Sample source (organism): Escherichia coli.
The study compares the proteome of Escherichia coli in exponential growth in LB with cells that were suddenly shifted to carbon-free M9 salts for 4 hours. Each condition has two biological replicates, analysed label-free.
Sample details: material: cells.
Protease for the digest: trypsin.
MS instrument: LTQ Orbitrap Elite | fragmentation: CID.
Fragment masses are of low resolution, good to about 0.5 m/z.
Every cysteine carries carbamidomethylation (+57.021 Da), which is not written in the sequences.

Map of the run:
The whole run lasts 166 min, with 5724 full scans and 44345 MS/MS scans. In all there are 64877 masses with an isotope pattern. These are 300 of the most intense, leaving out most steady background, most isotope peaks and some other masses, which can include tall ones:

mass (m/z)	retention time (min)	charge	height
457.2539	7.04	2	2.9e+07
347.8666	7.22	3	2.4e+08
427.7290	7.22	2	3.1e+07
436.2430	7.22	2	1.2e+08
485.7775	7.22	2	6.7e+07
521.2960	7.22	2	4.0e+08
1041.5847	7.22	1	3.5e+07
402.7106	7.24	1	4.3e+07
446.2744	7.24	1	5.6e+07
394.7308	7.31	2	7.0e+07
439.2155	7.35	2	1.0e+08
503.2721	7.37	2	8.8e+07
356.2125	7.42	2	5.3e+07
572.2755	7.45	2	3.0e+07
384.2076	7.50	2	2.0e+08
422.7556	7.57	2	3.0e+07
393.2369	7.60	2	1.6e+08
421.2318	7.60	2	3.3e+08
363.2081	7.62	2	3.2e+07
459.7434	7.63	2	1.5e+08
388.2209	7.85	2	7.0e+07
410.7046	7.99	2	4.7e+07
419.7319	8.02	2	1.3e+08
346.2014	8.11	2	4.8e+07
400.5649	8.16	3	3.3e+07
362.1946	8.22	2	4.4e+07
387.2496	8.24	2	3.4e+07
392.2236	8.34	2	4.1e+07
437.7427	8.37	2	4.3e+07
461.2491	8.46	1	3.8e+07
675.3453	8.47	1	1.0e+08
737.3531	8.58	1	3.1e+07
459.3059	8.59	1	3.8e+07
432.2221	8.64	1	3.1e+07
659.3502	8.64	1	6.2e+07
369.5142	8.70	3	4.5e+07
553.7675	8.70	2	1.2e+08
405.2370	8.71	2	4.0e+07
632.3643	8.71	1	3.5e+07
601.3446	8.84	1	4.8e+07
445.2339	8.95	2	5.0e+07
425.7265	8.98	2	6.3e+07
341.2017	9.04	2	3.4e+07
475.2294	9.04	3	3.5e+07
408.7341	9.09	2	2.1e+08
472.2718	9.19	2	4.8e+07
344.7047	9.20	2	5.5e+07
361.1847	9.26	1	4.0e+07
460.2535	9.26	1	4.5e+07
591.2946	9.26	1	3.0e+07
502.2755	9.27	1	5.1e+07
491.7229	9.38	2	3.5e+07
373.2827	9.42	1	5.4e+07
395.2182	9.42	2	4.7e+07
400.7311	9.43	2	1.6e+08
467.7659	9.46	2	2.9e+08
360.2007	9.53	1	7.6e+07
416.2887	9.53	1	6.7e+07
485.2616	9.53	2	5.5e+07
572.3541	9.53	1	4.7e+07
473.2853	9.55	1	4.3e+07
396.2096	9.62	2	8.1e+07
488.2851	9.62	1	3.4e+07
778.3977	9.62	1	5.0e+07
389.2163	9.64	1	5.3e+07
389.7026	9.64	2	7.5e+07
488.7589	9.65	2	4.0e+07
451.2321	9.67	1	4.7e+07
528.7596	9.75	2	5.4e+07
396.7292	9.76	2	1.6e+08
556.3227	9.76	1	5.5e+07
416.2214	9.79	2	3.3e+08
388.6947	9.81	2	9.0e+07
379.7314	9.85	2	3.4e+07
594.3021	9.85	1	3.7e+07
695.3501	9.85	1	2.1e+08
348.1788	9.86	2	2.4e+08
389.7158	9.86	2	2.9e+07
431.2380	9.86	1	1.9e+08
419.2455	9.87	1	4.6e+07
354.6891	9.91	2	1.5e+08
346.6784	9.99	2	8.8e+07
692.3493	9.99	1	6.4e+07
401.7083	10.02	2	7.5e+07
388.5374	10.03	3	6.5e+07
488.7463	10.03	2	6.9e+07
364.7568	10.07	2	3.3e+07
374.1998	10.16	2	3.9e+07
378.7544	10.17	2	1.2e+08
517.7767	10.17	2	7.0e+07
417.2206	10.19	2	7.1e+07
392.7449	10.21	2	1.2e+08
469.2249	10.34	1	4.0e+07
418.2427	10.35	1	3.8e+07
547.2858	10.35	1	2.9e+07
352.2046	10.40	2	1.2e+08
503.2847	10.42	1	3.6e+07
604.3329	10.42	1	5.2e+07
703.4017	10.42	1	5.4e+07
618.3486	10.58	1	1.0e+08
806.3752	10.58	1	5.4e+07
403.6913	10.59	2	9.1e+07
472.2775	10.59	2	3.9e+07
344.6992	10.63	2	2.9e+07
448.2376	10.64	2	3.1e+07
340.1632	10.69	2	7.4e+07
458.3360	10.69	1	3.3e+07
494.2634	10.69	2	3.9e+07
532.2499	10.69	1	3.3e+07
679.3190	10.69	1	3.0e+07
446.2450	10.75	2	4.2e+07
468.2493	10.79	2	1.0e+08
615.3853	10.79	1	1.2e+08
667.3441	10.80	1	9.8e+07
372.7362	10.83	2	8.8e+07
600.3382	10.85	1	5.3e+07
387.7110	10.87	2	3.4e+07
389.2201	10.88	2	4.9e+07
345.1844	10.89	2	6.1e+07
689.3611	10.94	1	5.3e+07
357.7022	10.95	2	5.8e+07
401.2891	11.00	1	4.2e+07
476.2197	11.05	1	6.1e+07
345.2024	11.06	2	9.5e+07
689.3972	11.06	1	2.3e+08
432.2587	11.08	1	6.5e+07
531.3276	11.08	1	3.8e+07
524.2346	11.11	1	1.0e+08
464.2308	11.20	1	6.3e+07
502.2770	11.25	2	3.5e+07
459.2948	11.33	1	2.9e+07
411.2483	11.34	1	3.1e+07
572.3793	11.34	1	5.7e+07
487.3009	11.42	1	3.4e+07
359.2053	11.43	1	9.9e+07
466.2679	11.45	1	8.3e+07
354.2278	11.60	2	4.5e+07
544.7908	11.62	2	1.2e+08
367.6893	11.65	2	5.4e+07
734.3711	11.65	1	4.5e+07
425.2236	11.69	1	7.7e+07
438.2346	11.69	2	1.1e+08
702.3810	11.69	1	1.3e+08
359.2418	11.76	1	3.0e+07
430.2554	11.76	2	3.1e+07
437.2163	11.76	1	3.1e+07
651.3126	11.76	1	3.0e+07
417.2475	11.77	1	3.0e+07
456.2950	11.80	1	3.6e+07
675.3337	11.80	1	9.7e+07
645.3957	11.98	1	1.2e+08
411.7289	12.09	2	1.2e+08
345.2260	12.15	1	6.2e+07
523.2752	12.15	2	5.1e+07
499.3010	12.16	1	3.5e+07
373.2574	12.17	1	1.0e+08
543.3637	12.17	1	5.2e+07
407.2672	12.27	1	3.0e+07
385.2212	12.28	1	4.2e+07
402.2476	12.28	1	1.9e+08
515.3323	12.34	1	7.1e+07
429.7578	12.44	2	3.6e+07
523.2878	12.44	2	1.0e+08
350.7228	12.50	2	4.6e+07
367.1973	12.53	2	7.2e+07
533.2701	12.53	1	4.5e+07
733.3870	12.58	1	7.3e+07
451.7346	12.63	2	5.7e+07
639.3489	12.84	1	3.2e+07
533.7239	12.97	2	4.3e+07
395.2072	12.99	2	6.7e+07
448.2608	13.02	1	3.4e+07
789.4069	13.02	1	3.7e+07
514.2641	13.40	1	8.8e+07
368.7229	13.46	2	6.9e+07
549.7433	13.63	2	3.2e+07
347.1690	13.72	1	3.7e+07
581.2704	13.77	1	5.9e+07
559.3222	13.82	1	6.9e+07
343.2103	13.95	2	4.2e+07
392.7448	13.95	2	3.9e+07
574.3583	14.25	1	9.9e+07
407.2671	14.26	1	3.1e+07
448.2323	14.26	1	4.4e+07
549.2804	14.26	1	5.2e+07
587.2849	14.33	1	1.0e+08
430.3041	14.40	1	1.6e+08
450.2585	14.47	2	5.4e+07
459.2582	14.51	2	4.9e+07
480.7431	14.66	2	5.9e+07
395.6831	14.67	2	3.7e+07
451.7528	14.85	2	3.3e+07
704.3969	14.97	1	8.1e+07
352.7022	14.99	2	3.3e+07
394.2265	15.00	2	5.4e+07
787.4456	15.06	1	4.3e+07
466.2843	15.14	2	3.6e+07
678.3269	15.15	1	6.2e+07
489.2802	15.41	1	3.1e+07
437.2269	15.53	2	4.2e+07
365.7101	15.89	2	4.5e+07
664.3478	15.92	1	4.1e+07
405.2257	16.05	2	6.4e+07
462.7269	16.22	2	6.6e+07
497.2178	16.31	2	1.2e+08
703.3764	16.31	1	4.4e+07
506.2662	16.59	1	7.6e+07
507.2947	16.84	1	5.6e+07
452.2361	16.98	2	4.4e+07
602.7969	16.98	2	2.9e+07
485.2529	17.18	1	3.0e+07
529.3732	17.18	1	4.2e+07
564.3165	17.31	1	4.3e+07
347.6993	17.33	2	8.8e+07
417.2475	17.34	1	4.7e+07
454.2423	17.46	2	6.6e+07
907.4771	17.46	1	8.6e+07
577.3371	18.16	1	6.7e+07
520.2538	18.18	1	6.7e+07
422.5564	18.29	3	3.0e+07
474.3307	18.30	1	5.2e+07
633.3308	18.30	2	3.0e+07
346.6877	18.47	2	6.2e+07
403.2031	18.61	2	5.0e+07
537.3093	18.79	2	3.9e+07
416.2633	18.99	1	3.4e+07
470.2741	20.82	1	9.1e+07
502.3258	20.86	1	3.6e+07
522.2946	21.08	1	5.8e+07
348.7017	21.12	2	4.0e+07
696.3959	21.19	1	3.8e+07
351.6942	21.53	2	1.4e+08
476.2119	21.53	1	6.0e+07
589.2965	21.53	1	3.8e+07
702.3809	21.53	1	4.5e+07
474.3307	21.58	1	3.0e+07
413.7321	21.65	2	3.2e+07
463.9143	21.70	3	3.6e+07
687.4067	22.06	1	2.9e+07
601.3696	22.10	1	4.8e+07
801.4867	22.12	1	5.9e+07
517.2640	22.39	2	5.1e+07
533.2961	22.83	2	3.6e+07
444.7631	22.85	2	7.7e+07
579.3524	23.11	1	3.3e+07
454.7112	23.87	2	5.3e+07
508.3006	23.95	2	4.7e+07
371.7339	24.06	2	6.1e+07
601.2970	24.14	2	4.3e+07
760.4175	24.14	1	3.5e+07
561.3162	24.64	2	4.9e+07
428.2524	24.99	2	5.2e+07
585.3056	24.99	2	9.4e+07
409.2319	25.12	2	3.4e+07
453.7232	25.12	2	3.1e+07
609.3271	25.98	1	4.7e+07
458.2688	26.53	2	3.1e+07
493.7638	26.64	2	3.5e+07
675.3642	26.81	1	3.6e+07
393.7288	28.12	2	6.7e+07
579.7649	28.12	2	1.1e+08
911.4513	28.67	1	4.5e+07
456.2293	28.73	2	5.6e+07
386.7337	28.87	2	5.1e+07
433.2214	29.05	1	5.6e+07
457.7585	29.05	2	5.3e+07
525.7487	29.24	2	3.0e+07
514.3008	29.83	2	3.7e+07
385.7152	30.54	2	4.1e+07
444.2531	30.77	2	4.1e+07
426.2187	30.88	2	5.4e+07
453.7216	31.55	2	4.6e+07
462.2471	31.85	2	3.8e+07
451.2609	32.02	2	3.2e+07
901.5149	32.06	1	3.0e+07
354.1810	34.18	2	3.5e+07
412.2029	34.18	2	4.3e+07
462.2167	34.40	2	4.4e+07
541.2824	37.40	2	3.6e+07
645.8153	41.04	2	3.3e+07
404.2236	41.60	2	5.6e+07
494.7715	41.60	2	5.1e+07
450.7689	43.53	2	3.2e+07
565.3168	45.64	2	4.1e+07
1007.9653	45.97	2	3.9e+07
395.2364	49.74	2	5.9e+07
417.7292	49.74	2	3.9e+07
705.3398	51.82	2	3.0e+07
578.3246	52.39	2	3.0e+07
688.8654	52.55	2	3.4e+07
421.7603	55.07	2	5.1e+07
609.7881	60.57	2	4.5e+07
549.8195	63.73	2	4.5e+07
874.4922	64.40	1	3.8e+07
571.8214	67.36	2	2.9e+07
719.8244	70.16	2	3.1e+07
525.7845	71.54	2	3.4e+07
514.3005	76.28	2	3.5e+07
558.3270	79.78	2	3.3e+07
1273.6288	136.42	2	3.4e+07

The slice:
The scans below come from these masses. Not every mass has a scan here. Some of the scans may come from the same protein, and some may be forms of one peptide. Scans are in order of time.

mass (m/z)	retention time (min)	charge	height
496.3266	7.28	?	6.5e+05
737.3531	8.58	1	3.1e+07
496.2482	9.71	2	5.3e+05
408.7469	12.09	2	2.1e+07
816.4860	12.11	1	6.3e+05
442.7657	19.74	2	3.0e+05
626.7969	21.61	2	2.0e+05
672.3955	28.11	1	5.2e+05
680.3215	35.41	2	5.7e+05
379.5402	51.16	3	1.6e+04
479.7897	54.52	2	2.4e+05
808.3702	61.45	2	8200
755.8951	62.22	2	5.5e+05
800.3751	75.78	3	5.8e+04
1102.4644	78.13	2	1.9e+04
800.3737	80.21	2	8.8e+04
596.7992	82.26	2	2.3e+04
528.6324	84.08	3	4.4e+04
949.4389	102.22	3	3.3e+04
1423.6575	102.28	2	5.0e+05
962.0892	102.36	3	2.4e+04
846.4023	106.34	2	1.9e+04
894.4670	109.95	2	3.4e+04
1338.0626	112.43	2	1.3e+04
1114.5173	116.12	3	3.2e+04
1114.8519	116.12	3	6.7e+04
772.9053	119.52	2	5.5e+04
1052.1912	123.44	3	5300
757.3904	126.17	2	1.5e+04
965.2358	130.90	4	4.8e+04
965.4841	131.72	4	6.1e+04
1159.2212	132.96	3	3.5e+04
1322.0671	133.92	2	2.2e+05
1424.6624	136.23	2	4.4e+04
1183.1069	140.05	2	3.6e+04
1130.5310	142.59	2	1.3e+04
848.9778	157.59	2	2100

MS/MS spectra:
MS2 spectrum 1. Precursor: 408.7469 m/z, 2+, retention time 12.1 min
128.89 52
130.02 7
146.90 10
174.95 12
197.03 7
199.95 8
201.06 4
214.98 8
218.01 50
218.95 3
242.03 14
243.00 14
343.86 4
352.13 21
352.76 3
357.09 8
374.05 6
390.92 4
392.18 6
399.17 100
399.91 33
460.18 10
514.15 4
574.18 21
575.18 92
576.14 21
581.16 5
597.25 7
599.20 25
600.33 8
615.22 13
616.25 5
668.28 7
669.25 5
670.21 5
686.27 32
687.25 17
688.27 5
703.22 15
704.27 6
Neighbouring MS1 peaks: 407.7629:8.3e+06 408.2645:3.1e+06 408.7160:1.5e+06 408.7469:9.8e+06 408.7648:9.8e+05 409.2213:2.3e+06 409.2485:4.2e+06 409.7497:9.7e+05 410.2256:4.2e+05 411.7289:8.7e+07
Matched peaks: y1 +K at 146.90, y2 +A at 218.01, y4 +IE at 460.18, y5 +D at 575.18, y6 +K at 703.22, y6^2+ at 352.13, b2 +IK at 242.03, b3 +D at 357.09, b5 +IE at 599.20, b6 +A at 670.21, y1-H2O at 128.89, y2-H2O at 199.95, y6-NH3 at 686.27, b5-H2O at 581.16, precursor-H2O^2+ at 399.91, y5 iso1 at 576.14, b5 iso1 at 600.33, y6-NH3 iso1 at 687.25, y6 iso1 at 704.27
Putative peptide: IKDIEAK
How sure: very strong

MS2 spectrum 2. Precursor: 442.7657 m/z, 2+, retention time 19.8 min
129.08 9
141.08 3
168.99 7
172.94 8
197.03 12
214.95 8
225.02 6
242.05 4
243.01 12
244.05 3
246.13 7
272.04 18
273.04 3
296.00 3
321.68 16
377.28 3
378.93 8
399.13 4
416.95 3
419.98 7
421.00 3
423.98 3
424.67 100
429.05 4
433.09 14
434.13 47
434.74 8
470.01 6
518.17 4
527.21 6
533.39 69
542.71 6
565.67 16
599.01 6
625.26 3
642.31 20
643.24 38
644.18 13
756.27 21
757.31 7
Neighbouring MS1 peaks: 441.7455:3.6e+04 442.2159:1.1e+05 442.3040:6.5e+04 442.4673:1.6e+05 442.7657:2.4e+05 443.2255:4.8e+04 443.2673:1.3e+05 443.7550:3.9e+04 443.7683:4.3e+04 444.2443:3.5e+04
Matched peaks: y6 at 643.24, y7 +I at 756.27, y7^2+ at 378.93, b2 +QI at 242.05, y1-H2O at 129.08, y6-H2O at 625.26, b2-NH3 at 225.02, precursor-H2O^2+ at 434.13, precursor-NH3^2+ at 434.74, y6 iso1 at 644.18, y7 iso1 at 757.31
Putative peptide: QIEAAKPK
How sure: strong

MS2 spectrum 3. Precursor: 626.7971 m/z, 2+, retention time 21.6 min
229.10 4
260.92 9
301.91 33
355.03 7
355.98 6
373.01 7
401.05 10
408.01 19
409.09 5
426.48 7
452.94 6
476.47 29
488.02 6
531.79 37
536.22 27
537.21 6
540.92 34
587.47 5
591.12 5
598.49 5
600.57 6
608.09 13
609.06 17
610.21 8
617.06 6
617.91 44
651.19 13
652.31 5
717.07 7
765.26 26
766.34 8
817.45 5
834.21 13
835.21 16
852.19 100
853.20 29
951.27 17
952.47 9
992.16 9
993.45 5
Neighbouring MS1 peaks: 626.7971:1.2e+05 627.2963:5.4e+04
Matched peaks: y3 +GGK at 260.92, y4 +F at 408.01, y5 +K at 536.22, y6 +D at 651.19, y7 +N at 765.26, y8 +S at 852.19, y8^2+ at 426.48, y9 +V at 951.27, y9^2+ at 476.47, y10^2+ +E at 540.92, b3 +GDE at 301.91, b4 +V at 401.05, b5 +S at 488.02, b7 +ND at 717.07, b9 +KF at 992.16, y8-H2O at 834.21, y8-NH3 at 835.21, y10-H2O^2+ at 531.79, a4 at 373.01, precursor-H2O^2+ at 617.91, y4 iso1 at 409.09, y5 iso1 at 537.21, y6 iso1 at 652.31, y7 iso1 at 766.34, y8 iso1 at 853.20, y9 iso1 at 952.47
Putative peptide: GDEVSNDKFGGK
How sure: very strong

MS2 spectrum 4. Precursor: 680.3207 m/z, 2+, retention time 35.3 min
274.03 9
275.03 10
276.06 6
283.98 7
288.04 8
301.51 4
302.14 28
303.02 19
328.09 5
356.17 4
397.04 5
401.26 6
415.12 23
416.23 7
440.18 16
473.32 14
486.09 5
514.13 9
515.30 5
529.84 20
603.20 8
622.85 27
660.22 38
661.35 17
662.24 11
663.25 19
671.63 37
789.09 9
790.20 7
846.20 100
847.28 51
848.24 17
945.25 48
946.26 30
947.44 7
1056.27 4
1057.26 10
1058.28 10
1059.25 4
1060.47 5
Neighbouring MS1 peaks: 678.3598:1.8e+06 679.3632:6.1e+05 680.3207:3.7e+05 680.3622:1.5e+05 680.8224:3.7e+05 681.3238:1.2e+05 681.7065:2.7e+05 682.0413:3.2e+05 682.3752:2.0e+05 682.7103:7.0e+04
Matched peaks: y3 +HQR at 440.18, y4 +Y at 603.20, y5 +G at 660.22, y6 +E at 789.09, y7 +G at 846.20, y8 +V at 945.25, y8^2+ at 473.32, y9^2+ +I at 529.84, y11^2+ +GE at 622.85, b3 +DGE at 302.14, b4 +I at 415.12, b5 +V at 514.13, b10 at 1057.26, b3-H2O at 283.98, b4-H2O at 397.04, a3 at 274.03, a5 at 486.09, precursor-H2O^2+ at 671.63, b4 iso1 at 416.23, y5 iso1 at 661.35, y7 iso1 at 847.28, y8 iso1 at 946.26
Putative peptide: DGEIVGEGYHQR
How sure: very strong

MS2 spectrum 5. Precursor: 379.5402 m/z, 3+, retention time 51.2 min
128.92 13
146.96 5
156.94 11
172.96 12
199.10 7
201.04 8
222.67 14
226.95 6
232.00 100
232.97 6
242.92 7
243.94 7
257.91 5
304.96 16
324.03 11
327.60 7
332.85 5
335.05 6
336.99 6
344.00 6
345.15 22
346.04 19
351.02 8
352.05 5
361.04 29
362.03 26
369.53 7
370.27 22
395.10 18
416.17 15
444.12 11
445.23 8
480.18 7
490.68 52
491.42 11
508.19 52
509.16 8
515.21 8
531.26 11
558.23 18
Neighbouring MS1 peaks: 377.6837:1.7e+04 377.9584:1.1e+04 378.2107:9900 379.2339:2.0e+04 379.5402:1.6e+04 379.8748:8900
Matched peaks: y2 +GR at 232.00, y3 +L at 345.15, y8^2+ at 490.68, b2 +GV at 156.94, b8-H2O^2+ at 444.12, a2 at 128.92
Putative peptide: GVCQPLHLGR
How sure: strong

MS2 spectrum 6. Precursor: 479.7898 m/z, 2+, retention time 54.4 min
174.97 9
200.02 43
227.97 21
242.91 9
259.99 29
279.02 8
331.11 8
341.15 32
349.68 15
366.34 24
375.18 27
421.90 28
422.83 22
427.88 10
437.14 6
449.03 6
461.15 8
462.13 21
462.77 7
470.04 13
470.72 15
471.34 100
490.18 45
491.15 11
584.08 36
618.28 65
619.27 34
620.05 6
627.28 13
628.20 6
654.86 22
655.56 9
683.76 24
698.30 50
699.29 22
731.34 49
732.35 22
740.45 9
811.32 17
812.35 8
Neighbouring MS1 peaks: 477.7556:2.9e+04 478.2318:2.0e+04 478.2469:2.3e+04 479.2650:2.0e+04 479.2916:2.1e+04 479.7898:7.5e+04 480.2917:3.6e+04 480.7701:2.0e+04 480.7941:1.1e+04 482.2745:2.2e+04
Matched peaks: y1 +R at 174.97, y3 +VT at 375.18, y4 +D at 490.18, y5 +K at 618.28, y6 +L at 731.34, y6^2+ at 366.34, b2 +NL at 227.97, b3 +L at 341.15, a2 at 200.02, precursor-H2O^2+ at 470.72, y4 iso1 at 491.15, y5 iso1 at 619.27, y6 iso1 at 732.35
Putative peptide: NLLKDVTR
How sure: very strong

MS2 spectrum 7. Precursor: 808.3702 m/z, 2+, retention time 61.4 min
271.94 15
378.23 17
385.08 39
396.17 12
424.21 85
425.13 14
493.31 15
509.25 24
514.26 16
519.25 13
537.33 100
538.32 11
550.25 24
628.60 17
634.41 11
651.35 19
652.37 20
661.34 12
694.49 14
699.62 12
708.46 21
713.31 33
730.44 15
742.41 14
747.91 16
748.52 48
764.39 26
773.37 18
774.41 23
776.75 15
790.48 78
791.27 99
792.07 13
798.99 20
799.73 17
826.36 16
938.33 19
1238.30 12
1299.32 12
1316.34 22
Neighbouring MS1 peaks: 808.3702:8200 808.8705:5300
Matched peaks: y4 at 378.23, y5 +D at 493.31, y6 +G at 550.25, y7 +Y at 713.31, y8 +I at 826.36, y13^2+ at 708.46, b7 at 790.48, b7-NH3 at 773.37
Putative peptide: SLVDNNM(+15.99)IYGDGSSK
How sure: very strong

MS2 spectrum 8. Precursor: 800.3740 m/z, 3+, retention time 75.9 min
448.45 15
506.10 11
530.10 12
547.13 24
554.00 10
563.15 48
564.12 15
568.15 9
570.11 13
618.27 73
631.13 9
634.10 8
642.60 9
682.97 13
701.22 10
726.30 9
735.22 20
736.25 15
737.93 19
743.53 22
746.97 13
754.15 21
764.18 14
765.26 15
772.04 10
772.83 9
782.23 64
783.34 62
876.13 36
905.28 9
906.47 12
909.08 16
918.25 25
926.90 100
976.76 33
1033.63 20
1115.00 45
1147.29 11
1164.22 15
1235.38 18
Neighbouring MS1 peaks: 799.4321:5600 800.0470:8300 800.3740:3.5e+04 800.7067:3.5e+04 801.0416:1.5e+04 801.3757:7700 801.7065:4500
Matched peaks: y6 at 754.15, y10^2+ at 570.11, y11 +P at 1235.38, y11^2+ at 618.27, y12^2+ +E at 682.97, y13^2+ +S at 726.30, y15^2+ +WN at 876.13, y16^2+ +T at 926.90, y17^2+ +V at 976.76, y18^2+ +N at 1033.63, y19^2+ +Y at 1115.00, b5 at 547.13, b5-NH3 at 530.10, b13-H2O^2+ at 735.22, b11^2+ or b6-NH3 at 631.13
Putative peptide: VAYNVTWNSEPPESAPEHTDR
How sure: very strong

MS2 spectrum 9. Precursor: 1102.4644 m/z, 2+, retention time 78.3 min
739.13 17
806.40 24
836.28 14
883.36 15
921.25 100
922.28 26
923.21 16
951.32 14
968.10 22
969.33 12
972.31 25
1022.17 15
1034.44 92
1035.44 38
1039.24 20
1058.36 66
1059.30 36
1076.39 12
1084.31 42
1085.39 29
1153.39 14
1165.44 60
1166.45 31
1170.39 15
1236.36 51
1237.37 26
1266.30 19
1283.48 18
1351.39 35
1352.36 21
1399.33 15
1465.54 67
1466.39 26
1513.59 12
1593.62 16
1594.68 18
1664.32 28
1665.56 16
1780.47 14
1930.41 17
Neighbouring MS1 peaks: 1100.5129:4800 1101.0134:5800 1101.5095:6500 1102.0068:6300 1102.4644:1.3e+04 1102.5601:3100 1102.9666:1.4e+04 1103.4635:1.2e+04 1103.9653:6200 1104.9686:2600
Matched peaks: y7 at 806.40, y8 +D at 921.25, y9 +L at 1034.44, y10 +M at 1165.44, y11 +A at 1236.36, y12 +D at 1351.39, y13 +N at 1465.54, y14 +Q at 1593.62, y17^2+ +YDA at 972.31, b6 at 739.13, b8 +ND at 968.10, b9 +A at 1039.24, b10 +M at 1170.39, b11 +L at 1283.48, b13 +DD at 1513.59, b7-NH3 at 836.28, b8-NH3 at 951.32, b9-NH3 at 1022.17, b10-NH3 at 1153.39, b11-NH3 at 1266.30, y8 iso1 at 922.28, y9 iso1 at 1035.44, y10 iso1 at 1166.45, y11 iso1 at 1237.37, y12 iso1 at 1352.36, y13 iso1 at 1466.39, y14 iso1 at 1594.68
Putative peptide: TCYDAQNDAMLDDDSTLQK
How sure: very strong

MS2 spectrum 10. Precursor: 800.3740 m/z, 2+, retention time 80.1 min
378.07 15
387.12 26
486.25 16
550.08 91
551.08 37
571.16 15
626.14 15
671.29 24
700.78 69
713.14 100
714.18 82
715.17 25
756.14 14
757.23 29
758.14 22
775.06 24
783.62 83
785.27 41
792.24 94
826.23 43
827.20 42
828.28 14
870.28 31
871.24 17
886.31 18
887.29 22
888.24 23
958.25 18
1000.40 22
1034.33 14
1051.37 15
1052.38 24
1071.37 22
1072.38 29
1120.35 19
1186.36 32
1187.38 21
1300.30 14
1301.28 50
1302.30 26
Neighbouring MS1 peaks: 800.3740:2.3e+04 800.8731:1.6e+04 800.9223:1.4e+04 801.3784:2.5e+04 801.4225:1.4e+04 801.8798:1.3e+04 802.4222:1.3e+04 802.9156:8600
Relative to scan 7, the neutral mass is about 15.99 Da lighter. The peaks in common include scan 7's y4, y6, y7 and y8. Shifted by that mass, divided by the ion's charge: scan 7's y13^2+ to 700.78.
Matched peaks: y4 at 378.07, y6 +GD at 550.08, y7 +Y at 713.14, y8 +I at 826.23, y10 +NM at 1071.37, y12 +DN at 1300.30, y13^2+ +V at 700.78, b8 at 887.29, b6-NH3 at 626.14, b7-H2O at 756.14, b8-NH3 at 870.28, a4 at 387.12, b7-NH3 or y14^2+ at 757.23, precursor-NH3^2+ at 792.24, y6 iso1 at 551.08, b8-NH3 iso1 at 871.24
Putative peptide: SLVDNNMIYGDGSSK
How sure: very strong

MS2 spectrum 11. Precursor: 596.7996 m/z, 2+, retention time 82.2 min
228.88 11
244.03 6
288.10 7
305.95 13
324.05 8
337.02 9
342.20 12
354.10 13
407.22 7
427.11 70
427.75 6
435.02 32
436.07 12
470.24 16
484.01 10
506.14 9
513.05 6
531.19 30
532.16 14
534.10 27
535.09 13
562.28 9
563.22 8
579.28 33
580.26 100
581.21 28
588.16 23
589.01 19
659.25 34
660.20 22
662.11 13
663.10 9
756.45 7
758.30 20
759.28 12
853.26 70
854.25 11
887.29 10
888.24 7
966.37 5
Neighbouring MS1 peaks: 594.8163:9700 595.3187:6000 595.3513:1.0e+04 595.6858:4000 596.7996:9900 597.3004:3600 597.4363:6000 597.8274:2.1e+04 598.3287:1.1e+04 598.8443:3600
Matched peaks: y2 +LR at 288.10, y4 +GW at 531.19, y5 +Q at 659.25, y6 +V at 758.30, b3 +(-17.03)-QGH at 305.95, b4 +E at 435.02, b5 +V at 534.10, b6 +Q at 662.11, a4 at 407.22, a5 at 506.14, y7 or b8-H2O at 887.29, b4 iso1 at 436.07, y4 iso1 at 532.16, b5 iso1 at 535.09, y6 iso1 at 759.28
Putative peptide: (-17.03)-QGHEVQGWLR
How sure: very strong

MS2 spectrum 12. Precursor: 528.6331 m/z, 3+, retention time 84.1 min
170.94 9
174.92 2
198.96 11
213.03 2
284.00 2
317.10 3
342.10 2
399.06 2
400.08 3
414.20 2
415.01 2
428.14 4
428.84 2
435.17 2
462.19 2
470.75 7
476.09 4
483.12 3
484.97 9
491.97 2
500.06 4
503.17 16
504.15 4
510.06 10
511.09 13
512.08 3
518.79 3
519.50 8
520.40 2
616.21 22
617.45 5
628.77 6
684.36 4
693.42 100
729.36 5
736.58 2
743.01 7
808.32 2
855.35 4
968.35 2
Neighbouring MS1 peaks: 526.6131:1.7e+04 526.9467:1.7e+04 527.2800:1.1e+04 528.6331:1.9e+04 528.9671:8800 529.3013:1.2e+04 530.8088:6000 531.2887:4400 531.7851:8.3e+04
Matched peaks: y3 +GLK at 317.10, y5 +AD at 503.17, y6 +L at 616.21, y7 +L at 729.36, y12^2+ at 628.77, y13^2+ +E at 693.42, y14^2+ +V at 743.01, b2 +VV at 198.96, b8 at 855.35, b8^2+ at 428.14, b9 +L at 968.35, y4-H2O at 414.20, a2 at 170.94, b9^2+ or y10-NH3^2+ at 484.97, y5 iso1 at 504.15
Putative peptide: VVEDRANALLADGLK
How sure: very strong

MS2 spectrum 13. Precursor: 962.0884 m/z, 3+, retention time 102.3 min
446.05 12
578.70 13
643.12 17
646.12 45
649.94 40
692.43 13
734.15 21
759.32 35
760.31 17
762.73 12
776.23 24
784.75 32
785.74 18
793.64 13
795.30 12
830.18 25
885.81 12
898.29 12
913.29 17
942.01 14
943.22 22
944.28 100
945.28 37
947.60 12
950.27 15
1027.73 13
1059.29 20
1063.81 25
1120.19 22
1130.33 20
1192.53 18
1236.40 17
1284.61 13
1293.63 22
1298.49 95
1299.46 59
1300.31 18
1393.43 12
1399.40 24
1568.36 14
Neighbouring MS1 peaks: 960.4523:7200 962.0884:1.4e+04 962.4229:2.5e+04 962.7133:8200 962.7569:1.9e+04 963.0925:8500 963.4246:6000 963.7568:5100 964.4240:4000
Matched peaks: y4 at 446.05, y6 +AE at 646.12, y7 +I at 759.32, y8 +A at 830.18, y9 +N at 944.28, y10 +D at 1059.29, y11 +A at 1130.33, y13 +PA at 1298.49, y13^2+ at 649.94, y14 +T at 1399.40, y24^2+ at 1192.53, y25^2+ +S at 1236.40, b12^2+ at 578.70, b13^2+ +E at 643.12, b14^2+ +V at 692.43, b16^2+ +TT at 793.64, b19^2+ +PAA at 913.29, b21^2+ +DN at 1027.73, b22^2+ +A at 1063.81, b15-H2O^2+ at 734.15, b16-H2O^2+ at 784.75, y22^2+ or b23^2+ at 1120.19, y7 iso1 at 760.31, y9 iso1 at 945.28, y13 iso1 at 1299.46
Putative peptide: DALNSGSAGTEDEVTTPAADNAIAEAAER with a calcium ion in place of two protons (+37.947 Da); the site is not settled
How sure: weak

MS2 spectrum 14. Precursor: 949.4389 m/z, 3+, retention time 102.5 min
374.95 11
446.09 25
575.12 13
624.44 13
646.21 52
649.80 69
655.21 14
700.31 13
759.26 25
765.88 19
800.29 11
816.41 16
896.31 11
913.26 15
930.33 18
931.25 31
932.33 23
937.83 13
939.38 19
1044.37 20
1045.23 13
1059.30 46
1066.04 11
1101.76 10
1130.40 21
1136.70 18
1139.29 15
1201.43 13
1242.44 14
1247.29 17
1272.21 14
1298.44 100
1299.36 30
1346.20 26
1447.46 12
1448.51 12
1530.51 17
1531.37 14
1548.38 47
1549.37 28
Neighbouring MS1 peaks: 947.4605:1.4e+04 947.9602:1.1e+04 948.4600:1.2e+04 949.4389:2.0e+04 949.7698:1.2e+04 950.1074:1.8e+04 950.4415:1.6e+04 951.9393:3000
Matched peaks: y3 +AER at 374.95, y4 +A at 446.09, y5 +E at 575.12, y6 +A at 646.21, y7 +I at 759.26, y10 +DNA at 1059.30, y11 +A at 1130.40, y12 +A at 1201.43, y13 +P at 1298.44, y13^2+ at 649.80, y14^2+ +T at 700.31, y16^2+ +VT at 800.29, y21^2+ at 1066.04, y22^2+ +A at 1101.76, b13 at 1247.29, b15 +VT at 1447.46, b16 +T at 1548.38, b22^2+ at 1044.37, b27^2+ at 1272.21, y18-H2O^2+ at 913.26, b16-H2O at 1530.51, b16-H2O^2+ at 765.88, y13 iso1 at 1299.36, b15 iso1 at 1448.51, b16-H2O iso1 at 1531.37, b16 iso1 at 1549.37
Putative peptide: DALNSGSAGTEDEVTTPAADNAIAEAAER
How sure: very strong

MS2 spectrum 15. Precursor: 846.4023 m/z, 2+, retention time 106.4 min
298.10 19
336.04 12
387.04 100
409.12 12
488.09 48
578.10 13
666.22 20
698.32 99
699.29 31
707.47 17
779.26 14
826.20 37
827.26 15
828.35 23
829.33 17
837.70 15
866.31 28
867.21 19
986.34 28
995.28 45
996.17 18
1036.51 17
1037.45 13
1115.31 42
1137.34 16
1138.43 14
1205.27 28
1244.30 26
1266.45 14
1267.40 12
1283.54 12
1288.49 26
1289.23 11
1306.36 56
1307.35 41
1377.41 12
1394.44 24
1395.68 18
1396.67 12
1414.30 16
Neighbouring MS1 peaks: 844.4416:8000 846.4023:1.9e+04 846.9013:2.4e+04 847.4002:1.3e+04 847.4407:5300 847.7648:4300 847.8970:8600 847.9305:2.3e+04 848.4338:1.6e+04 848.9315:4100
Matched peaks: y3 +MMK at 409.12, y6 +SGL at 666.22, y7 +L at 779.26, y8 +S at 866.31, y10 +GL at 1036.51, y11 +T at 1137.34, y13 +QE at 1394.44, y13^2+ at 698.32, b2 +HC at 298.10, b7 at 826.20, b12 at 1283.54, b13 +M at 1414.30, y12 or b12-NH3 at 1266.45, b7 iso1 at 827.26, y8 iso1 at 867.21, y10 iso1 at 1037.45, y11 iso1 at 1138.43
Putative peptide: HCQETGLSLSGLMMK
How sure: very strong

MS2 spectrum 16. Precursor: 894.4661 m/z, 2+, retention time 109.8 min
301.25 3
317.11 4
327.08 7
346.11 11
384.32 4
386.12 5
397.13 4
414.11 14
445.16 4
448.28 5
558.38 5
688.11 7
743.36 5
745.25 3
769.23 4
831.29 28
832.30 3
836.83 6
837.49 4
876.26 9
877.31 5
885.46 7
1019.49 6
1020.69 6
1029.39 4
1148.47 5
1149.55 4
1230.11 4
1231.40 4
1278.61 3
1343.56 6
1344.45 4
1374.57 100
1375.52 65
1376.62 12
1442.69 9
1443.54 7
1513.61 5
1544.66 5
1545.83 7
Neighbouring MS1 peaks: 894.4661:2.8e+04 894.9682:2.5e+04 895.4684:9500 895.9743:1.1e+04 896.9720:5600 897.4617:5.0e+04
Matched peaks: y3 +AQK at 346.11, y4 +V at 445.16, y5 +L at 558.38, y7 +NA at 743.36, y9 +EF at 1019.49, y10 +E at 1148.47, y12 +PE at 1374.57, y14 +GL at 1544.66, y15^2+ +K at 836.83, b3 +DKG at 301.25, b4 +L at 414.11, b7 +PEE at 769.23, b12 at 1343.56, b13 +V at 1442.69, b14 +A at 1513.61, b4-NH3 at 397.13, a4 at 386.12, precursor-H2O^2+ at 885.46, y10 iso1 at 1149.55, b12 iso1 at 1344.45, y12 iso1 at 1375.52, b13 iso1 at 1443.54
Putative peptide: DKGLPEEEFNALVAQK
How sure: very strong

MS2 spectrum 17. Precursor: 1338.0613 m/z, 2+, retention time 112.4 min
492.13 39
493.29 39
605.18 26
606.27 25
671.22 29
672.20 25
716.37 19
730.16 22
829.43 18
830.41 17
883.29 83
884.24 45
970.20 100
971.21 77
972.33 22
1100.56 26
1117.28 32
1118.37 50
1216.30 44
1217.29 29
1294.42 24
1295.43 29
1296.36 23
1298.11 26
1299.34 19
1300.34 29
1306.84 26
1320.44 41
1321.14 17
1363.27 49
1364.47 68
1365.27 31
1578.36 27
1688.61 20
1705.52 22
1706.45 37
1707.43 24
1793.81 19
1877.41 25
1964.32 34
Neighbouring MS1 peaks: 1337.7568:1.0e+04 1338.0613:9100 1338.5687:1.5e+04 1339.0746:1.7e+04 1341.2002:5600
Matched peaks: y5 at 671.22, y7 +PD at 883.29, y9 +M(+15.99)S at 1117.28, y10 +V at 1216.30, y11 +M(+15.99) at 1363.27, b12-H2O at 1294.42, b12-NH3 at 1295.43, y8 or b9 at 970.20, y14-NH3 or b15-NH3 at 1688.61, y14 or b15 at 1705.52, y7 iso1 at 884.24, y10 iso1 at 1217.29, b12-NH3 iso1 at 1296.36
Putative peptide: AYENSFSGNQDVM(+15.99)VM(+15.99)SPDSDFFR
How sure: strong

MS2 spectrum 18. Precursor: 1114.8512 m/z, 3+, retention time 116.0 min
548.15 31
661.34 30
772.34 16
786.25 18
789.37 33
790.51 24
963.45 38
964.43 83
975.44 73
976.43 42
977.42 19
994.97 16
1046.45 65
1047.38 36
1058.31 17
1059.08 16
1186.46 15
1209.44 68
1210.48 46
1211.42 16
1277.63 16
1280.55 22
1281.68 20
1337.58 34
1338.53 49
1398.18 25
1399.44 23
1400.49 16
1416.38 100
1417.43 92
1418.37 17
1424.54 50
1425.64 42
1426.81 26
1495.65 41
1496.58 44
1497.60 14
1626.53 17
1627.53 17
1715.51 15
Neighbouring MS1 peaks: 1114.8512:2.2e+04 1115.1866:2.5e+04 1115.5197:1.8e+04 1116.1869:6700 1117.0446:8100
Matched peaks: y5 at 548.15, y6 +L at 661.34, y7 +Q at 789.37, y8 +W at 975.44, y9 +A at 1046.45, y10 +Y at 1209.44, y11 +A at 1280.55, y12 +G at 1337.58, y13 +S at 1424.54, y14 +A at 1495.65, y18^2+ at 963.45, y22^2+ at 1186.46, b6 at 786.25, b9 +NAS at 1058.31, b12 +ETQ at 1416.38, b14 +PL at 1626.53, y7-NH3 at 772.34, b12-NH3 at 1399.44, b13-NH3 or b27-H2O^2+ at 1496.58, y8 iso1 at 976.43, y9 iso1 at 1047.38, y10 iso1 at 1210.48, y11 iso1 at 1281.68, b12-NH3 iso1 at 1400.49, b12 iso1 at 1417.43, y13 iso1 at 1425.64, b14 iso1 at 1627.53
Putative peptide: YDKYTDNASETQPLGYASGAYAWQLTDNAK picked at isotope +1
How sure: very weak
Competing matches: YDKYTDNASETQ(+0.98)PLGYASGAYAWQLTDNAK (very weak); YDKYTDN(+0.98)ASETQPLGYASGAYAWQLTDNAK (very weak)

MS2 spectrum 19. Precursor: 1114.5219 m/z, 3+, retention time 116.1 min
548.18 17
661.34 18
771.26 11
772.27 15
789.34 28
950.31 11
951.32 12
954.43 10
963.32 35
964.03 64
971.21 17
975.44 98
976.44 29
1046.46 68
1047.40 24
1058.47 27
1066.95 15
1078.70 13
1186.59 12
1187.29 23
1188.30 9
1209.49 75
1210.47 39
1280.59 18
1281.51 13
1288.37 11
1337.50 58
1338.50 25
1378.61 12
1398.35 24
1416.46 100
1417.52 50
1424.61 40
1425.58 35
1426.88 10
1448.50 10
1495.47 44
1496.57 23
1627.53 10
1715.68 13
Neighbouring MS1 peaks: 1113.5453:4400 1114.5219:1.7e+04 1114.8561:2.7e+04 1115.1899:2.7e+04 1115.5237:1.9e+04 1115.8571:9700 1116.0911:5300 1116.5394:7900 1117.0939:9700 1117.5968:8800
Matched peaks: y5 at 548.18, y6 +L at 661.34, y7 +Q at 789.34, y8 +W at 975.44, y9 +A at 1046.46, y10 +Y at 1209.49, y11 +A at 1280.59, y12 +G at 1337.50, y13 +S at 1424.61, y16 +GYA at 1715.68, y18^2+ +PL at 963.32, b8 at 971.21, b9 +S at 1058.47, b10 +E at 1187.29, b11 +T at 1288.37, b12 +Q at 1416.46, b20^2+ at 1066.95, b26^2+ at 1448.50, y7-H2O at 771.26, y7-NH3 at 772.27, b17-H2O^2+ at 950.31, y18-H2O^2+ or b8-NH3 at 954.43, y14 or b13-H2O at 1495.47, y8 iso1 at 976.44, y9 iso1 at 1047.40, b10 iso1 at 1188.30, y10 iso1 at 1210.47, y11 iso1 at 1281.51, y12 iso1 at 1338.50, b12 iso1 at 1417.52, y13 iso1 at 1425.58
Putative peptide: YDKYTDNASETQPLGYASGAYAWQLTDNAK
How sure: very strong

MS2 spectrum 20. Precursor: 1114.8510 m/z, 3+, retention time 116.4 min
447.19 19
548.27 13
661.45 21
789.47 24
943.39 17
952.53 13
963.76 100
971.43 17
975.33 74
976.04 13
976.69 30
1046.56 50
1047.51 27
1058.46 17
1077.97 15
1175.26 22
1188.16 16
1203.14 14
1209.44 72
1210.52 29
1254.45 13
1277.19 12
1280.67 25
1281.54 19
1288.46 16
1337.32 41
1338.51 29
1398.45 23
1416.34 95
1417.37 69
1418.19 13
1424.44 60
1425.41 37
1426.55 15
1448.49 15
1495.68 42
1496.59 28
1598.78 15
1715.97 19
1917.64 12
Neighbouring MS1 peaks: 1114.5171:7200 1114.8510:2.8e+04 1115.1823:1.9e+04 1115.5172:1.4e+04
Matched peaks: y4 at 447.19, y5 +T at 548.27, y6 +L at 661.45, y7 +Q at 789.47, y8 +W at 975.33, y9 +A at 1046.56, y10 +Y at 1209.44, y11 +A at 1280.67, y12 +G at 1337.32, y13 +S at 1424.44, y14 +A at 1495.68, y16 +GY at 1715.97, y18^2+ +PL at 963.76, y20^2+ +TQ at 1077.97, b8 at 971.43, b9 +S at 1058.46, b11 +ET at 1288.46, b12 +Q at 1416.34, b17 at 1917.64, b23^2+ at 1277.19, b26^2+ +QLT at 1448.49, b12-H2O at 1398.45, b22-H2O^2+ at 1175.26, a8 at 943.39, y9 iso1 at 1047.51, y10 iso1 at 1210.52, y11 iso1 at 1281.54, y12 iso1 at 1338.51, b12 iso1 at 1417.37, y13 iso1 at 1425.41, y14 iso1 at 1496.59
Putative peptide: YDKYTDNASETQPLGYASGAYAWQLTDNAK picked at isotope +1
How sure: strong

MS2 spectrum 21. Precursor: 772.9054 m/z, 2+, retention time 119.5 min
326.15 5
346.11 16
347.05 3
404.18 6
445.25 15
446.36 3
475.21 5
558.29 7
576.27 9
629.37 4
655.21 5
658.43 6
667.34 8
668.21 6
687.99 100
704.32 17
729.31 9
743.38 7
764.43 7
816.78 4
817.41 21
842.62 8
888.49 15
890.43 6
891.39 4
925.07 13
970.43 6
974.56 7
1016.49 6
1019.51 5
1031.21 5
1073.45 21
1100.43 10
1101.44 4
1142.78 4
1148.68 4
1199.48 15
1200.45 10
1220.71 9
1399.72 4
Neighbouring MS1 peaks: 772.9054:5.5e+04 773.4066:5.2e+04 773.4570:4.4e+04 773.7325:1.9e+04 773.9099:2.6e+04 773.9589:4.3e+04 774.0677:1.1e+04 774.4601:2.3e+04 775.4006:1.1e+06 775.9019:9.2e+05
Relative to scan 16, the neutral mass is about 243.12 Da lighter. Shared peaks include that scan's y3, y4, y5, y7, y9 and y10. Moved by the same mass: that scan's b12 to 1100.43 (b10 here), b13 to 1199.48 (b11 here).
Matched peaks: y3 +AQK at 346.11, y4 +V at 445.25, y5 +L at 558.29, y6 +A at 629.37, y7 +N at 743.38, y8 +F at 890.43, y9 +E at 1019.51, y10 +E at 1148.68, y12^2+ +PE at 687.99, b6 at 655.21, b10 at 1100.43, b11 +V at 1199.48, b9-NH3 at 970.43, y4 iso1 at 446.36, y8 iso1 at 891.39, b10 iso1 at 1101.44, b11 iso1 at 1200.45
Putative peptide: GLPEEEFNALVAQK
How sure: very strong

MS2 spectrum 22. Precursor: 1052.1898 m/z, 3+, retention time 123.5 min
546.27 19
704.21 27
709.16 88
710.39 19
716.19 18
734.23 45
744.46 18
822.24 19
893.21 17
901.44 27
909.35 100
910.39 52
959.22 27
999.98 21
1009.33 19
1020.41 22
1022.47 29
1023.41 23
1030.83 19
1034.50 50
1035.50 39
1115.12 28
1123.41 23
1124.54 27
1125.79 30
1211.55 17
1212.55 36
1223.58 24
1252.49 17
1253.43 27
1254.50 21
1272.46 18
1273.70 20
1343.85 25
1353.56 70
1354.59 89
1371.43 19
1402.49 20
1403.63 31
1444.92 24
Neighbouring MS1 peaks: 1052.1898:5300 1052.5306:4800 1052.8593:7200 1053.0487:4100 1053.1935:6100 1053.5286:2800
Matched peaks: y5 at 546.27, y6 +Y at 709.16, y7 +L at 822.24, y8 +S at 909.35, y9 +I at 1022.47, y11 +ET at 1252.49, y12 +T at 1353.56, y23^2+ at 1211.55, b6 at 734.23, b9 +PGA at 959.22, b13 at 1403.63, b17^2+ at 901.44, b23^2+ at 1223.58, b6-H2O at 716.19, y10 or b21^2+ at 1123.41, y8 iso1 at 910.39, y9 iso1 at 1023.41
Putative peptide: VDVEKYPGAVSEEGQNVTETISLYSNPTK
How sure: strong

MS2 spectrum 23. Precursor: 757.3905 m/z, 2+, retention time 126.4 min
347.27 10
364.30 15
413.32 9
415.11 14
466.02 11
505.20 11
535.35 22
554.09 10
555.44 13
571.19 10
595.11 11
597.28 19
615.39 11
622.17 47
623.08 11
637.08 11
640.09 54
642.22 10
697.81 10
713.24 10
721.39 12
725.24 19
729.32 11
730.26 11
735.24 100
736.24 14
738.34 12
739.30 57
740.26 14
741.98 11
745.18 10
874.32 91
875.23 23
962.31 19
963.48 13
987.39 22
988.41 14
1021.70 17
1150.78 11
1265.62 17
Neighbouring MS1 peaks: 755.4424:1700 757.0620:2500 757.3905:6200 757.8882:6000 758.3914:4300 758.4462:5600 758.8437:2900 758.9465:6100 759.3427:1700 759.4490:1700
Matched peaks: y3 +TVK at 347.27, y5 +GM at 535.35, y8 +LPE at 874.32, y9 +L at 987.39, y10 +Y at 1150.78, y11 +D at 1265.62, b3 +TFD at 364.30, b5 +YL at 640.09, b5-H2O at 622.17, b6-H2O at 735.24, b5-H2O iso1 at 623.08, b6-H2O iso1 at 736.24, y8 iso1 at 875.23, y9 iso1 at 988.41
Putative peptide: TFDYLLPEGMTVK
How sure: very strong

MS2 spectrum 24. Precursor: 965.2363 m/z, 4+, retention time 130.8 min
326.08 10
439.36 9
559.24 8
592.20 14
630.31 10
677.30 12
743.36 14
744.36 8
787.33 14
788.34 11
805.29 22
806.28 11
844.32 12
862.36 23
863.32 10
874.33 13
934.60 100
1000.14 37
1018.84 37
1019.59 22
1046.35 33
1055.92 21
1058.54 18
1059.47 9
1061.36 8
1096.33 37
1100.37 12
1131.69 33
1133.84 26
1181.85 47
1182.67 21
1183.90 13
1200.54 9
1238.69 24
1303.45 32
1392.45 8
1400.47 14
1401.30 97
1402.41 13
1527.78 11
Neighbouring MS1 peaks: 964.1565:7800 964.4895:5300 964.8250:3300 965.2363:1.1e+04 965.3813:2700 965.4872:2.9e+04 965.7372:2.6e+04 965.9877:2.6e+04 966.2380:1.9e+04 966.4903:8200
Matched peaks: y5 at 559.24, y6 +A at 630.31, y7 +L at 743.36, y8 +M at 874.33, y19^2+ at 1046.35, y22^2+ +TAV at 1181.85, y26^2+ at 1400.47, y26^3+ at 934.60, y29^3+ +GPV at 1018.84, y30^3+ +Q at 1061.36, b6 at 677.30, b7 +Q at 805.29, b8 +G at 862.36, b10 +PV at 1058.54, b34^3+ at 1200.54, y26-NH3^2+ at 1392.45, b7-H2O at 787.33, b8-H2O at 844.32, y7 iso1 at 744.36, b7 iso1 at 806.28, b8 iso1 at 863.32, b10 iso1 at 1059.47
Putative peptide: FLAETDQGPVPVEITAVEDDHVVVDGNHMLAGQNLK
How sure: strong

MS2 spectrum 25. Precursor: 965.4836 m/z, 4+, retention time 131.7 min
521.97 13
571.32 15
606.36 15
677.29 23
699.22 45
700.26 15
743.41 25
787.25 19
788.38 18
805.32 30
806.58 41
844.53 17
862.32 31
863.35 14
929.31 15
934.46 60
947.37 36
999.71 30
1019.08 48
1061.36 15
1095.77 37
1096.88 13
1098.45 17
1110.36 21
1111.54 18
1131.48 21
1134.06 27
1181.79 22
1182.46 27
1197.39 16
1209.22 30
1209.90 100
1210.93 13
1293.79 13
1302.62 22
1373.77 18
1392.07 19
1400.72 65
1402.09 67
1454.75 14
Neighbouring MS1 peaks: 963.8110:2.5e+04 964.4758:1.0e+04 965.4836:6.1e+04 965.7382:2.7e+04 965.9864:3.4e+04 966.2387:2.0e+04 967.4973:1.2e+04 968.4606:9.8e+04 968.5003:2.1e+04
Matched peaks: y7 at 743.41, y20^2+ at 1095.77, y21^2+ +A at 1131.48, y24^2+ +EIT at 1302.62, y26^2+ +PV at 1400.72, y26^3+ at 934.46, y28^3+ +PV at 999.71, y30^3+ +QG at 1061.36, b6 at 677.29, b7 +Q at 805.32, b8 +G at 862.32, y24-H2O^2+ at 1293.79, b7-H2O at 787.25, y22^2+ or b22^2+ at 1181.79, b8 iso1 at 863.35
Putative peptide: FLAETDQGPVPVEITAVEDDHVVVDGNHMLAGQNLK picked at isotope +1
How sure: moderate
Competing matches: FLAETDQGPVPVEITAVEDDHVVVDGN(+0.98)HMLAGQNLK (very weak)

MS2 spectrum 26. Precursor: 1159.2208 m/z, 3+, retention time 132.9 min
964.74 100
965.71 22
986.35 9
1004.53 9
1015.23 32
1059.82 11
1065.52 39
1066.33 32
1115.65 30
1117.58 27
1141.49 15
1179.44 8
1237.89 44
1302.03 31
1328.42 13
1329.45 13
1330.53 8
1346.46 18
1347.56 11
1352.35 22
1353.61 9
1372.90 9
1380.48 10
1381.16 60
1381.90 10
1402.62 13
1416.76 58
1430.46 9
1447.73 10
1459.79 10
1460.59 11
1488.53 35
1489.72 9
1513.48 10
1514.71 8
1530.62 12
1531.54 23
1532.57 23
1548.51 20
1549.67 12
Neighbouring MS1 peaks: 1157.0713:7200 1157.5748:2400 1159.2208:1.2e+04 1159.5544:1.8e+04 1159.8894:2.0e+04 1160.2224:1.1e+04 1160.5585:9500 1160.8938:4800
Compared with scan 14, the neutral mass is about 629.35 Da heavier. The peaks in common include scan 14's b15 and b16. Moved by the same mass, divided by the ion's charge: that scan's y3 to 1004.53 (y9 here), y13^2+ to 964.74 (y19^2+ here), y14^2+ to 1015.23 (y20^2+ here).
Matched peaks: y9 at 1004.53, y19^2+ at 964.74, y20^2+ +T at 1015.23, y21^2+ +T at 1065.52, y23^2+ +EV at 1179.44, y25^2+ +ED at 1302.03, y26^2+ +T at 1352.35, y30^2+ at 1488.53, y32^3+ +NS at 1059.82, b14 at 1346.46, b15 +T at 1447.73, b16 +T at 1548.51, b14-NH3 at 1329.45, b16-H2O at 1530.62, y14 or y29^2+ at 1459.79, b14-NH3 iso1 at 1330.53, b14 iso1 at 1347.56, b16 iso1 at 1549.67
Putative peptide: DALNSGSAGTEDEVTTPAADNAIAEAAERVTAETK
How sure: strong

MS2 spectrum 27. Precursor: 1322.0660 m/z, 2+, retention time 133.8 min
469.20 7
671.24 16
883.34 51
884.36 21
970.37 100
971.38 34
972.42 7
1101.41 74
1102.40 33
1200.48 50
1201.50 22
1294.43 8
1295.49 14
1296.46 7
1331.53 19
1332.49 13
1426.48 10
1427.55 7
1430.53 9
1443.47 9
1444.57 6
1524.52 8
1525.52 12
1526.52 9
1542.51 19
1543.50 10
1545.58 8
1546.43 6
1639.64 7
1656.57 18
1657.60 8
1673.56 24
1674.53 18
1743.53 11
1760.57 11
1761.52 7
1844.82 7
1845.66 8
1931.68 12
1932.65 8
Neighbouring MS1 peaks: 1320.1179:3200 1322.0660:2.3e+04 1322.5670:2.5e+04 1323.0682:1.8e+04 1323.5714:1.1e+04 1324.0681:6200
Compared with scan 17, the neutral mass is about 31.99 Da lighter. Shared peaks include that scan's y5 and y7. Moved by the same mass: scan 17's y11 to 1331.53.
Matched peaks: y3 +FFR at 469.20, y5 +SD at 671.24, y7 +PD at 883.34, y8 +S at 970.37, y9 +M at 1101.41, y10 +V at 1200.48, y11 +M at 1331.53, y12 +V at 1430.53, y13 +D at 1545.58, y16 +GNQ at 1844.82, y17 +S at 1931.68, b13 at 1443.47, b14 +V at 1542.51, b16 +MS at 1760.57, b12-H2O at 1294.43, b12-NH3 at 1295.49, b13-NH3 at 1426.48, b14-H2O at 1524.52, b14-NH3 at 1525.52, b16-NH3 at 1743.53, b15-NH3 or y14-NH3 at 1656.57, y14 or b15 at 1673.56, y7 iso1 at 884.36, y8 iso1 at 971.38, y9 iso1 at 1102.40, y10 iso1 at 1201.50, b12-NH3 iso1 at 1296.46, y11 iso1 at 1332.49, b13-NH3 iso1 at 1427.55, b13 iso1 at 1444.57, b14-NH3 iso1 at 1526.52, b14 iso1 at 1543.50, y13 iso1 at 1546.43, b16 iso1 at 1761.52, y16 iso1 at 1845.66, y17 iso1 at 1932.65
Putative peptide: AYENSFSGNQDVMVMSPDSDFFR
How sure: very strong

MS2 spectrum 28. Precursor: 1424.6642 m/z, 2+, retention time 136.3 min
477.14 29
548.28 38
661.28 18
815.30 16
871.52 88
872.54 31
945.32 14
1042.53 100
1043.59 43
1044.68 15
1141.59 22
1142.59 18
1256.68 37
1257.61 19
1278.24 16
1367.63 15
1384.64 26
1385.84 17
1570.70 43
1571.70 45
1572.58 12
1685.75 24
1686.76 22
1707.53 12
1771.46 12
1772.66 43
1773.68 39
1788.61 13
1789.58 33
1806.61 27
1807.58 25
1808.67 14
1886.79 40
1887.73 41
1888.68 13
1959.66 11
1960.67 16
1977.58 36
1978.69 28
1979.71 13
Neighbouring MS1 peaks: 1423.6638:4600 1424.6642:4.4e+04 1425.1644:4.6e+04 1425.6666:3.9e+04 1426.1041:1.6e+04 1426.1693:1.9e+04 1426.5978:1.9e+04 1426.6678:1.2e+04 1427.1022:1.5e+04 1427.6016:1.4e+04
Matched peaks: y4 at 477.14, y5 +A at 548.28, y6 +L at 661.28, y8 +PL at 871.52, y10 +GN at 1042.53, y11 +V at 1141.59, y12 +D at 1256.68, y13 +Q at 1384.64, y15 +GE at 1570.70, y16 +D at 1685.75, y17 +S at 1772.66, y18 +N at 1886.79, b8 at 815.30, b16 at 1707.53, b17 +V at 1806.61, y13-NH3 at 1367.63, b9-NH3 at 945.32, b17-H2O at 1788.61, b19-H2O at 1959.66, b19-NH3 at 1960.67, y8 iso1 at 872.54, y10 iso1 at 1043.59, y11 iso1 at 1142.59, y12 iso1 at 1257.61, y13 iso1 at 1385.84, y15 iso1 at 1571.70, y16 iso1 at 1686.76, y17 iso1 at 1773.68, b17 iso1 at 1807.58, y18 iso1 at 1887.73
Putative peptide: DSENAGQLFNSDGEQDVGNPLLASWGK
How sure: very strong

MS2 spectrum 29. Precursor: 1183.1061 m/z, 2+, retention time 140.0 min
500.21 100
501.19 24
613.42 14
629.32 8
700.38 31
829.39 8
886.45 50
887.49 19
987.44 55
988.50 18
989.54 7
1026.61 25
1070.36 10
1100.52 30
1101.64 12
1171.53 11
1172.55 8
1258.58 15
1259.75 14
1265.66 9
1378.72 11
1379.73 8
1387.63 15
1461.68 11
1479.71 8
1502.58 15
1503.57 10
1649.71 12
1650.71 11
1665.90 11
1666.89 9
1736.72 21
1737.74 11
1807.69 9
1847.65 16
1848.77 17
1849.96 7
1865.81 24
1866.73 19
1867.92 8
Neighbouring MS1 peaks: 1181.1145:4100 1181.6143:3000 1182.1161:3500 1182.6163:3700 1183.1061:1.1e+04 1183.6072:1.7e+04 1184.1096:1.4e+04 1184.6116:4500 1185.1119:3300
Matched peaks: y4 at 500.21, y5 +I at 613.42, y6 +S at 700.38, y7 +E at 829.39, y8 +G at 886.45, y9 +T at 987.44, y10 +L at 1100.52, y11 +A at 1171.53, y12 +S at 1258.58, y13 +E at 1387.63, y14 +D at 1502.58, y15 +F at 1649.71, y16 +S at 1736.72, y17 +A at 1807.69, y19^2+ +PF at 1026.61, b6 at 629.32, b12 at 1265.66, b13 +L at 1378.72, b14 +T at 1479.71, b18 at 1865.81, b14-H2O at 1461.68, y4 iso1 at 501.19, y8 iso1 at 887.49, y9 iso1 at 988.50, y10 iso1 at 1101.64, y11 iso1 at 1172.55, y12 iso1 at 1259.75, b13 iso1 at 1379.73, y14 iso1 at 1503.57, y15 iso1 at 1650.71, y16 iso1 at 1737.74, b18 iso1 at 1866.73
Putative peptide: LLSPFASFDESALTGESIPVER
How sure: very strong

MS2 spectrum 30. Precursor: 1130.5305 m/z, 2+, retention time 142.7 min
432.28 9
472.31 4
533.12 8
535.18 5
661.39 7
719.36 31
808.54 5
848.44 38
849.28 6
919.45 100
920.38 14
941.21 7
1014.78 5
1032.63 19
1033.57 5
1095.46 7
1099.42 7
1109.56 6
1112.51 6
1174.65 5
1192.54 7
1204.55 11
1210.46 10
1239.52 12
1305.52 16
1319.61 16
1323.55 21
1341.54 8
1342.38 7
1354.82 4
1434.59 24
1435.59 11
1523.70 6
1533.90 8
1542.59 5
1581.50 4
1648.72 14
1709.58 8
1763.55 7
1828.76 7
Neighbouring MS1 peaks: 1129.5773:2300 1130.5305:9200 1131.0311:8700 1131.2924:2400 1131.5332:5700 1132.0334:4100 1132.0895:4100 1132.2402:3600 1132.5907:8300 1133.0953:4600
Matched peaks: y4 at 432.28, y5 +T at 533.12, y6 +W at 719.36, y7 +E at 848.44, y8 +A at 919.45, y9 +I at 1032.63, y11 +AT at 1204.55, y12 +D at 1319.61, y13 +D at 1434.59, y14 +V at 1533.90, y15 +D at 1648.72, b8 at 941.21, b12 at 1341.54, b16 at 1828.76, b7-H2O at 808.54, b10-H2O at 1109.56, b11-H2O at 1210.46, b12-H2O at 1323.55, b14-H2O at 1523.70, b15-H2O at 1709.58, a10 at 1099.42, y7 iso1 at 849.28, y8 iso1 at 920.38, y9 iso1 at 1033.57, b12 iso1 at 1342.38, y13 iso1 at 1435.59
Putative peptide: FTTFDDVDDATIAEWTGLSR
How sure: very strong

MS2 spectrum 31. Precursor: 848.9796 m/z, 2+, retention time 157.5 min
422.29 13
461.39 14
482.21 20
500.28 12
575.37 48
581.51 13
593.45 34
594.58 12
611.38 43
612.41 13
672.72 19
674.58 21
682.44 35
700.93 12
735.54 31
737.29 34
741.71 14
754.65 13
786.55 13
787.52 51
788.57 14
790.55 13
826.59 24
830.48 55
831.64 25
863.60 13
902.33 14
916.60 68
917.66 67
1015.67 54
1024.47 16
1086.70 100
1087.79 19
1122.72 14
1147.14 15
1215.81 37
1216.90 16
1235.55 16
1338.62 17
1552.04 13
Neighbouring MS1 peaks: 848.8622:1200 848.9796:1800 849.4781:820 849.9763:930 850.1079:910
Matched peaks: y5 at 575.37, y6 +V at 674.58, y7 +I at 787.52, y8 +E at 916.60, y9 +V at 1015.67, y10 +A at 1086.70, y11 +E at 1215.81, y12^2+ +K at 672.72, y13^2+ +E at 737.29, b4 at 482.21, b5 +E at 611.38, b6 +A at 682.44, b10 at 1122.72, b12 +SE at 1338.62, b5 iso1 at 612.41, y7 iso1 at 788.57, y10 iso1 at 1087.79, y11 iso1 at 1216.90
Putative peptide: (-17.03)-QIEKEAVEIVSEVLK
How sure: very strong

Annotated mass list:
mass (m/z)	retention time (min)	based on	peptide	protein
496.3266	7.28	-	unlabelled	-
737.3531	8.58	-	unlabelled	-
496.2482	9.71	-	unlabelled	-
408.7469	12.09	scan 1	IKDIEAK	greA
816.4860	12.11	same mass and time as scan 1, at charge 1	IKDIEAK	greA
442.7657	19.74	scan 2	QIEAAKPK	intS
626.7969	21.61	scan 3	GDEVSNDKFGGK	yghJ
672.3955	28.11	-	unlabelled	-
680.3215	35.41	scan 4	DGEIVGEGYHQR	ribD
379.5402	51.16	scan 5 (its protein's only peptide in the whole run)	GVCQPLHLGR	entH (rests on one peptide)
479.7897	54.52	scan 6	NLLKDVTR	sdaB
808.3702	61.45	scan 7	SLVDNNM(+15.99)IYGDGSSK	yghJ
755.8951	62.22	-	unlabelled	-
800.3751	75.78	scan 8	VAYNVTWNSEPPESAPEHTDR	ydiY
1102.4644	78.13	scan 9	TCYDAQNDAMLDDDSTLQK	recC
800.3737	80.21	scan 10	SLVDNNMIYGDGSSK	yghJ
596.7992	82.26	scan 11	(-17.03)-QGHEVQGWLR	panE
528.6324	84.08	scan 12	VVEDRANALLADGLK	pgm
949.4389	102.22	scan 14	DALNSGSAGTEDEVTTPAADNAIAEAAER	hflC
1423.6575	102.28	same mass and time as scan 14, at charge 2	DALNSGSAGTEDEVTTPAADNAIAEAAER	hflC
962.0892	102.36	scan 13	DALNSGSAGTEDEVTTPAADNAIAEAAER + a calcium ion in place of two protons (+37.947 Da) (site open) (only a guess)	hflC, if the peptide is right
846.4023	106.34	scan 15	HCQETGLSLSGLMMK	sdaB
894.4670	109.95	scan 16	DKGLPEEEFNALVAQK	yhjJ
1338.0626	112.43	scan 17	AYENSFSGNQDVM(+15.99)VM(+15.99)SPDSDFFR	hflC
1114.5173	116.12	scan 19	YDKYTDNASETQPLGYASGAYAWQLTDNAK	ydiY
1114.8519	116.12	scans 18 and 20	YDKYTDNASETQPLGYASGAYAWQLTDNAK picked at isotope +1	ydiY
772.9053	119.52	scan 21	GLPEEEFNALVAQK	yhjJ
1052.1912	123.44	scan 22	VDVEKYPGAVSEEGQNVTETISLYSNPTK	yghJ
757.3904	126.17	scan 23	TFDYLLPEGMTVK	priA
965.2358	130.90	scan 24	FLAETDQGPVPVEITAVEDDHVVVDGNHMLAGQNLK	slyD
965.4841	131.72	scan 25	FLAETDQGPVPVEITAVEDDHVVVDGNHMLAGQNLK picked at isotope +1 (uncertain)	slyD, if the peptide is right
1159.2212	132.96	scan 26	DALNSGSAGTEDEVTTPAADNAIAEAAERVTAETK	hflC
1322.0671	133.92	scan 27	AYENSFSGNQDVMVMSPDSDFFR	hflC
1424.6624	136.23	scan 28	DSENAGQLFNSDGEQDVGNPLLASWGK	recC
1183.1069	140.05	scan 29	LLSPFASFDESALTGESIPVER	zntA
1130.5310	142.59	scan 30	FTTFDDVDDATIAEWTGLSR	yedP
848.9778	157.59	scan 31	(-17.03)-QIEKEAVEIVSEVLK	pgm

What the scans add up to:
- Scans 3, 7, 10 and 22: 3 peptides of Putative lipoprotein AcfD homolog (yghJ, P0CK95). These scans cover residues 1002-1016, 1049-1077 and 1421-1432 of its 1520 residues.
- Scans 6 and 15: 2 peptides of L-serine dehydratase 2 (sdaB, P30744). These scans cover residues 37-44 and 180-194 of its 455 residues.
- Scans 8, 18, 19 and 20: 2 peptides of Uncharacterized protein YdiY (ydiY, P76206). These scans cover residues 160-189 and 222-242 of its 252 residues.
- Scans 9 and 28: 2 peptides of RecBCD enzyme subunit RecC (recC, P07648). These scans cover residues 279-305 and 1048-1066 of its 1122 residues.
- Scans 12 and 31: 2 peptides of Phosphoglucomutase (pgm, P36938). These scans cover residues 172-186 and 530-544 of its 546 residues.
- Scans 14, 17, 26 and 27: 3 peptides of Modulator of FtsH protease HflC (hflC, P0ABC5). These scans cover residues 153-187 and 302-324 of its 334 residues. Scan 13 may belong here too.
- Scans 16 and 21: 2 peptides of Protein YhjJ (yhjJ, P37648). These scans cover residues 363-378 of its 498 residues.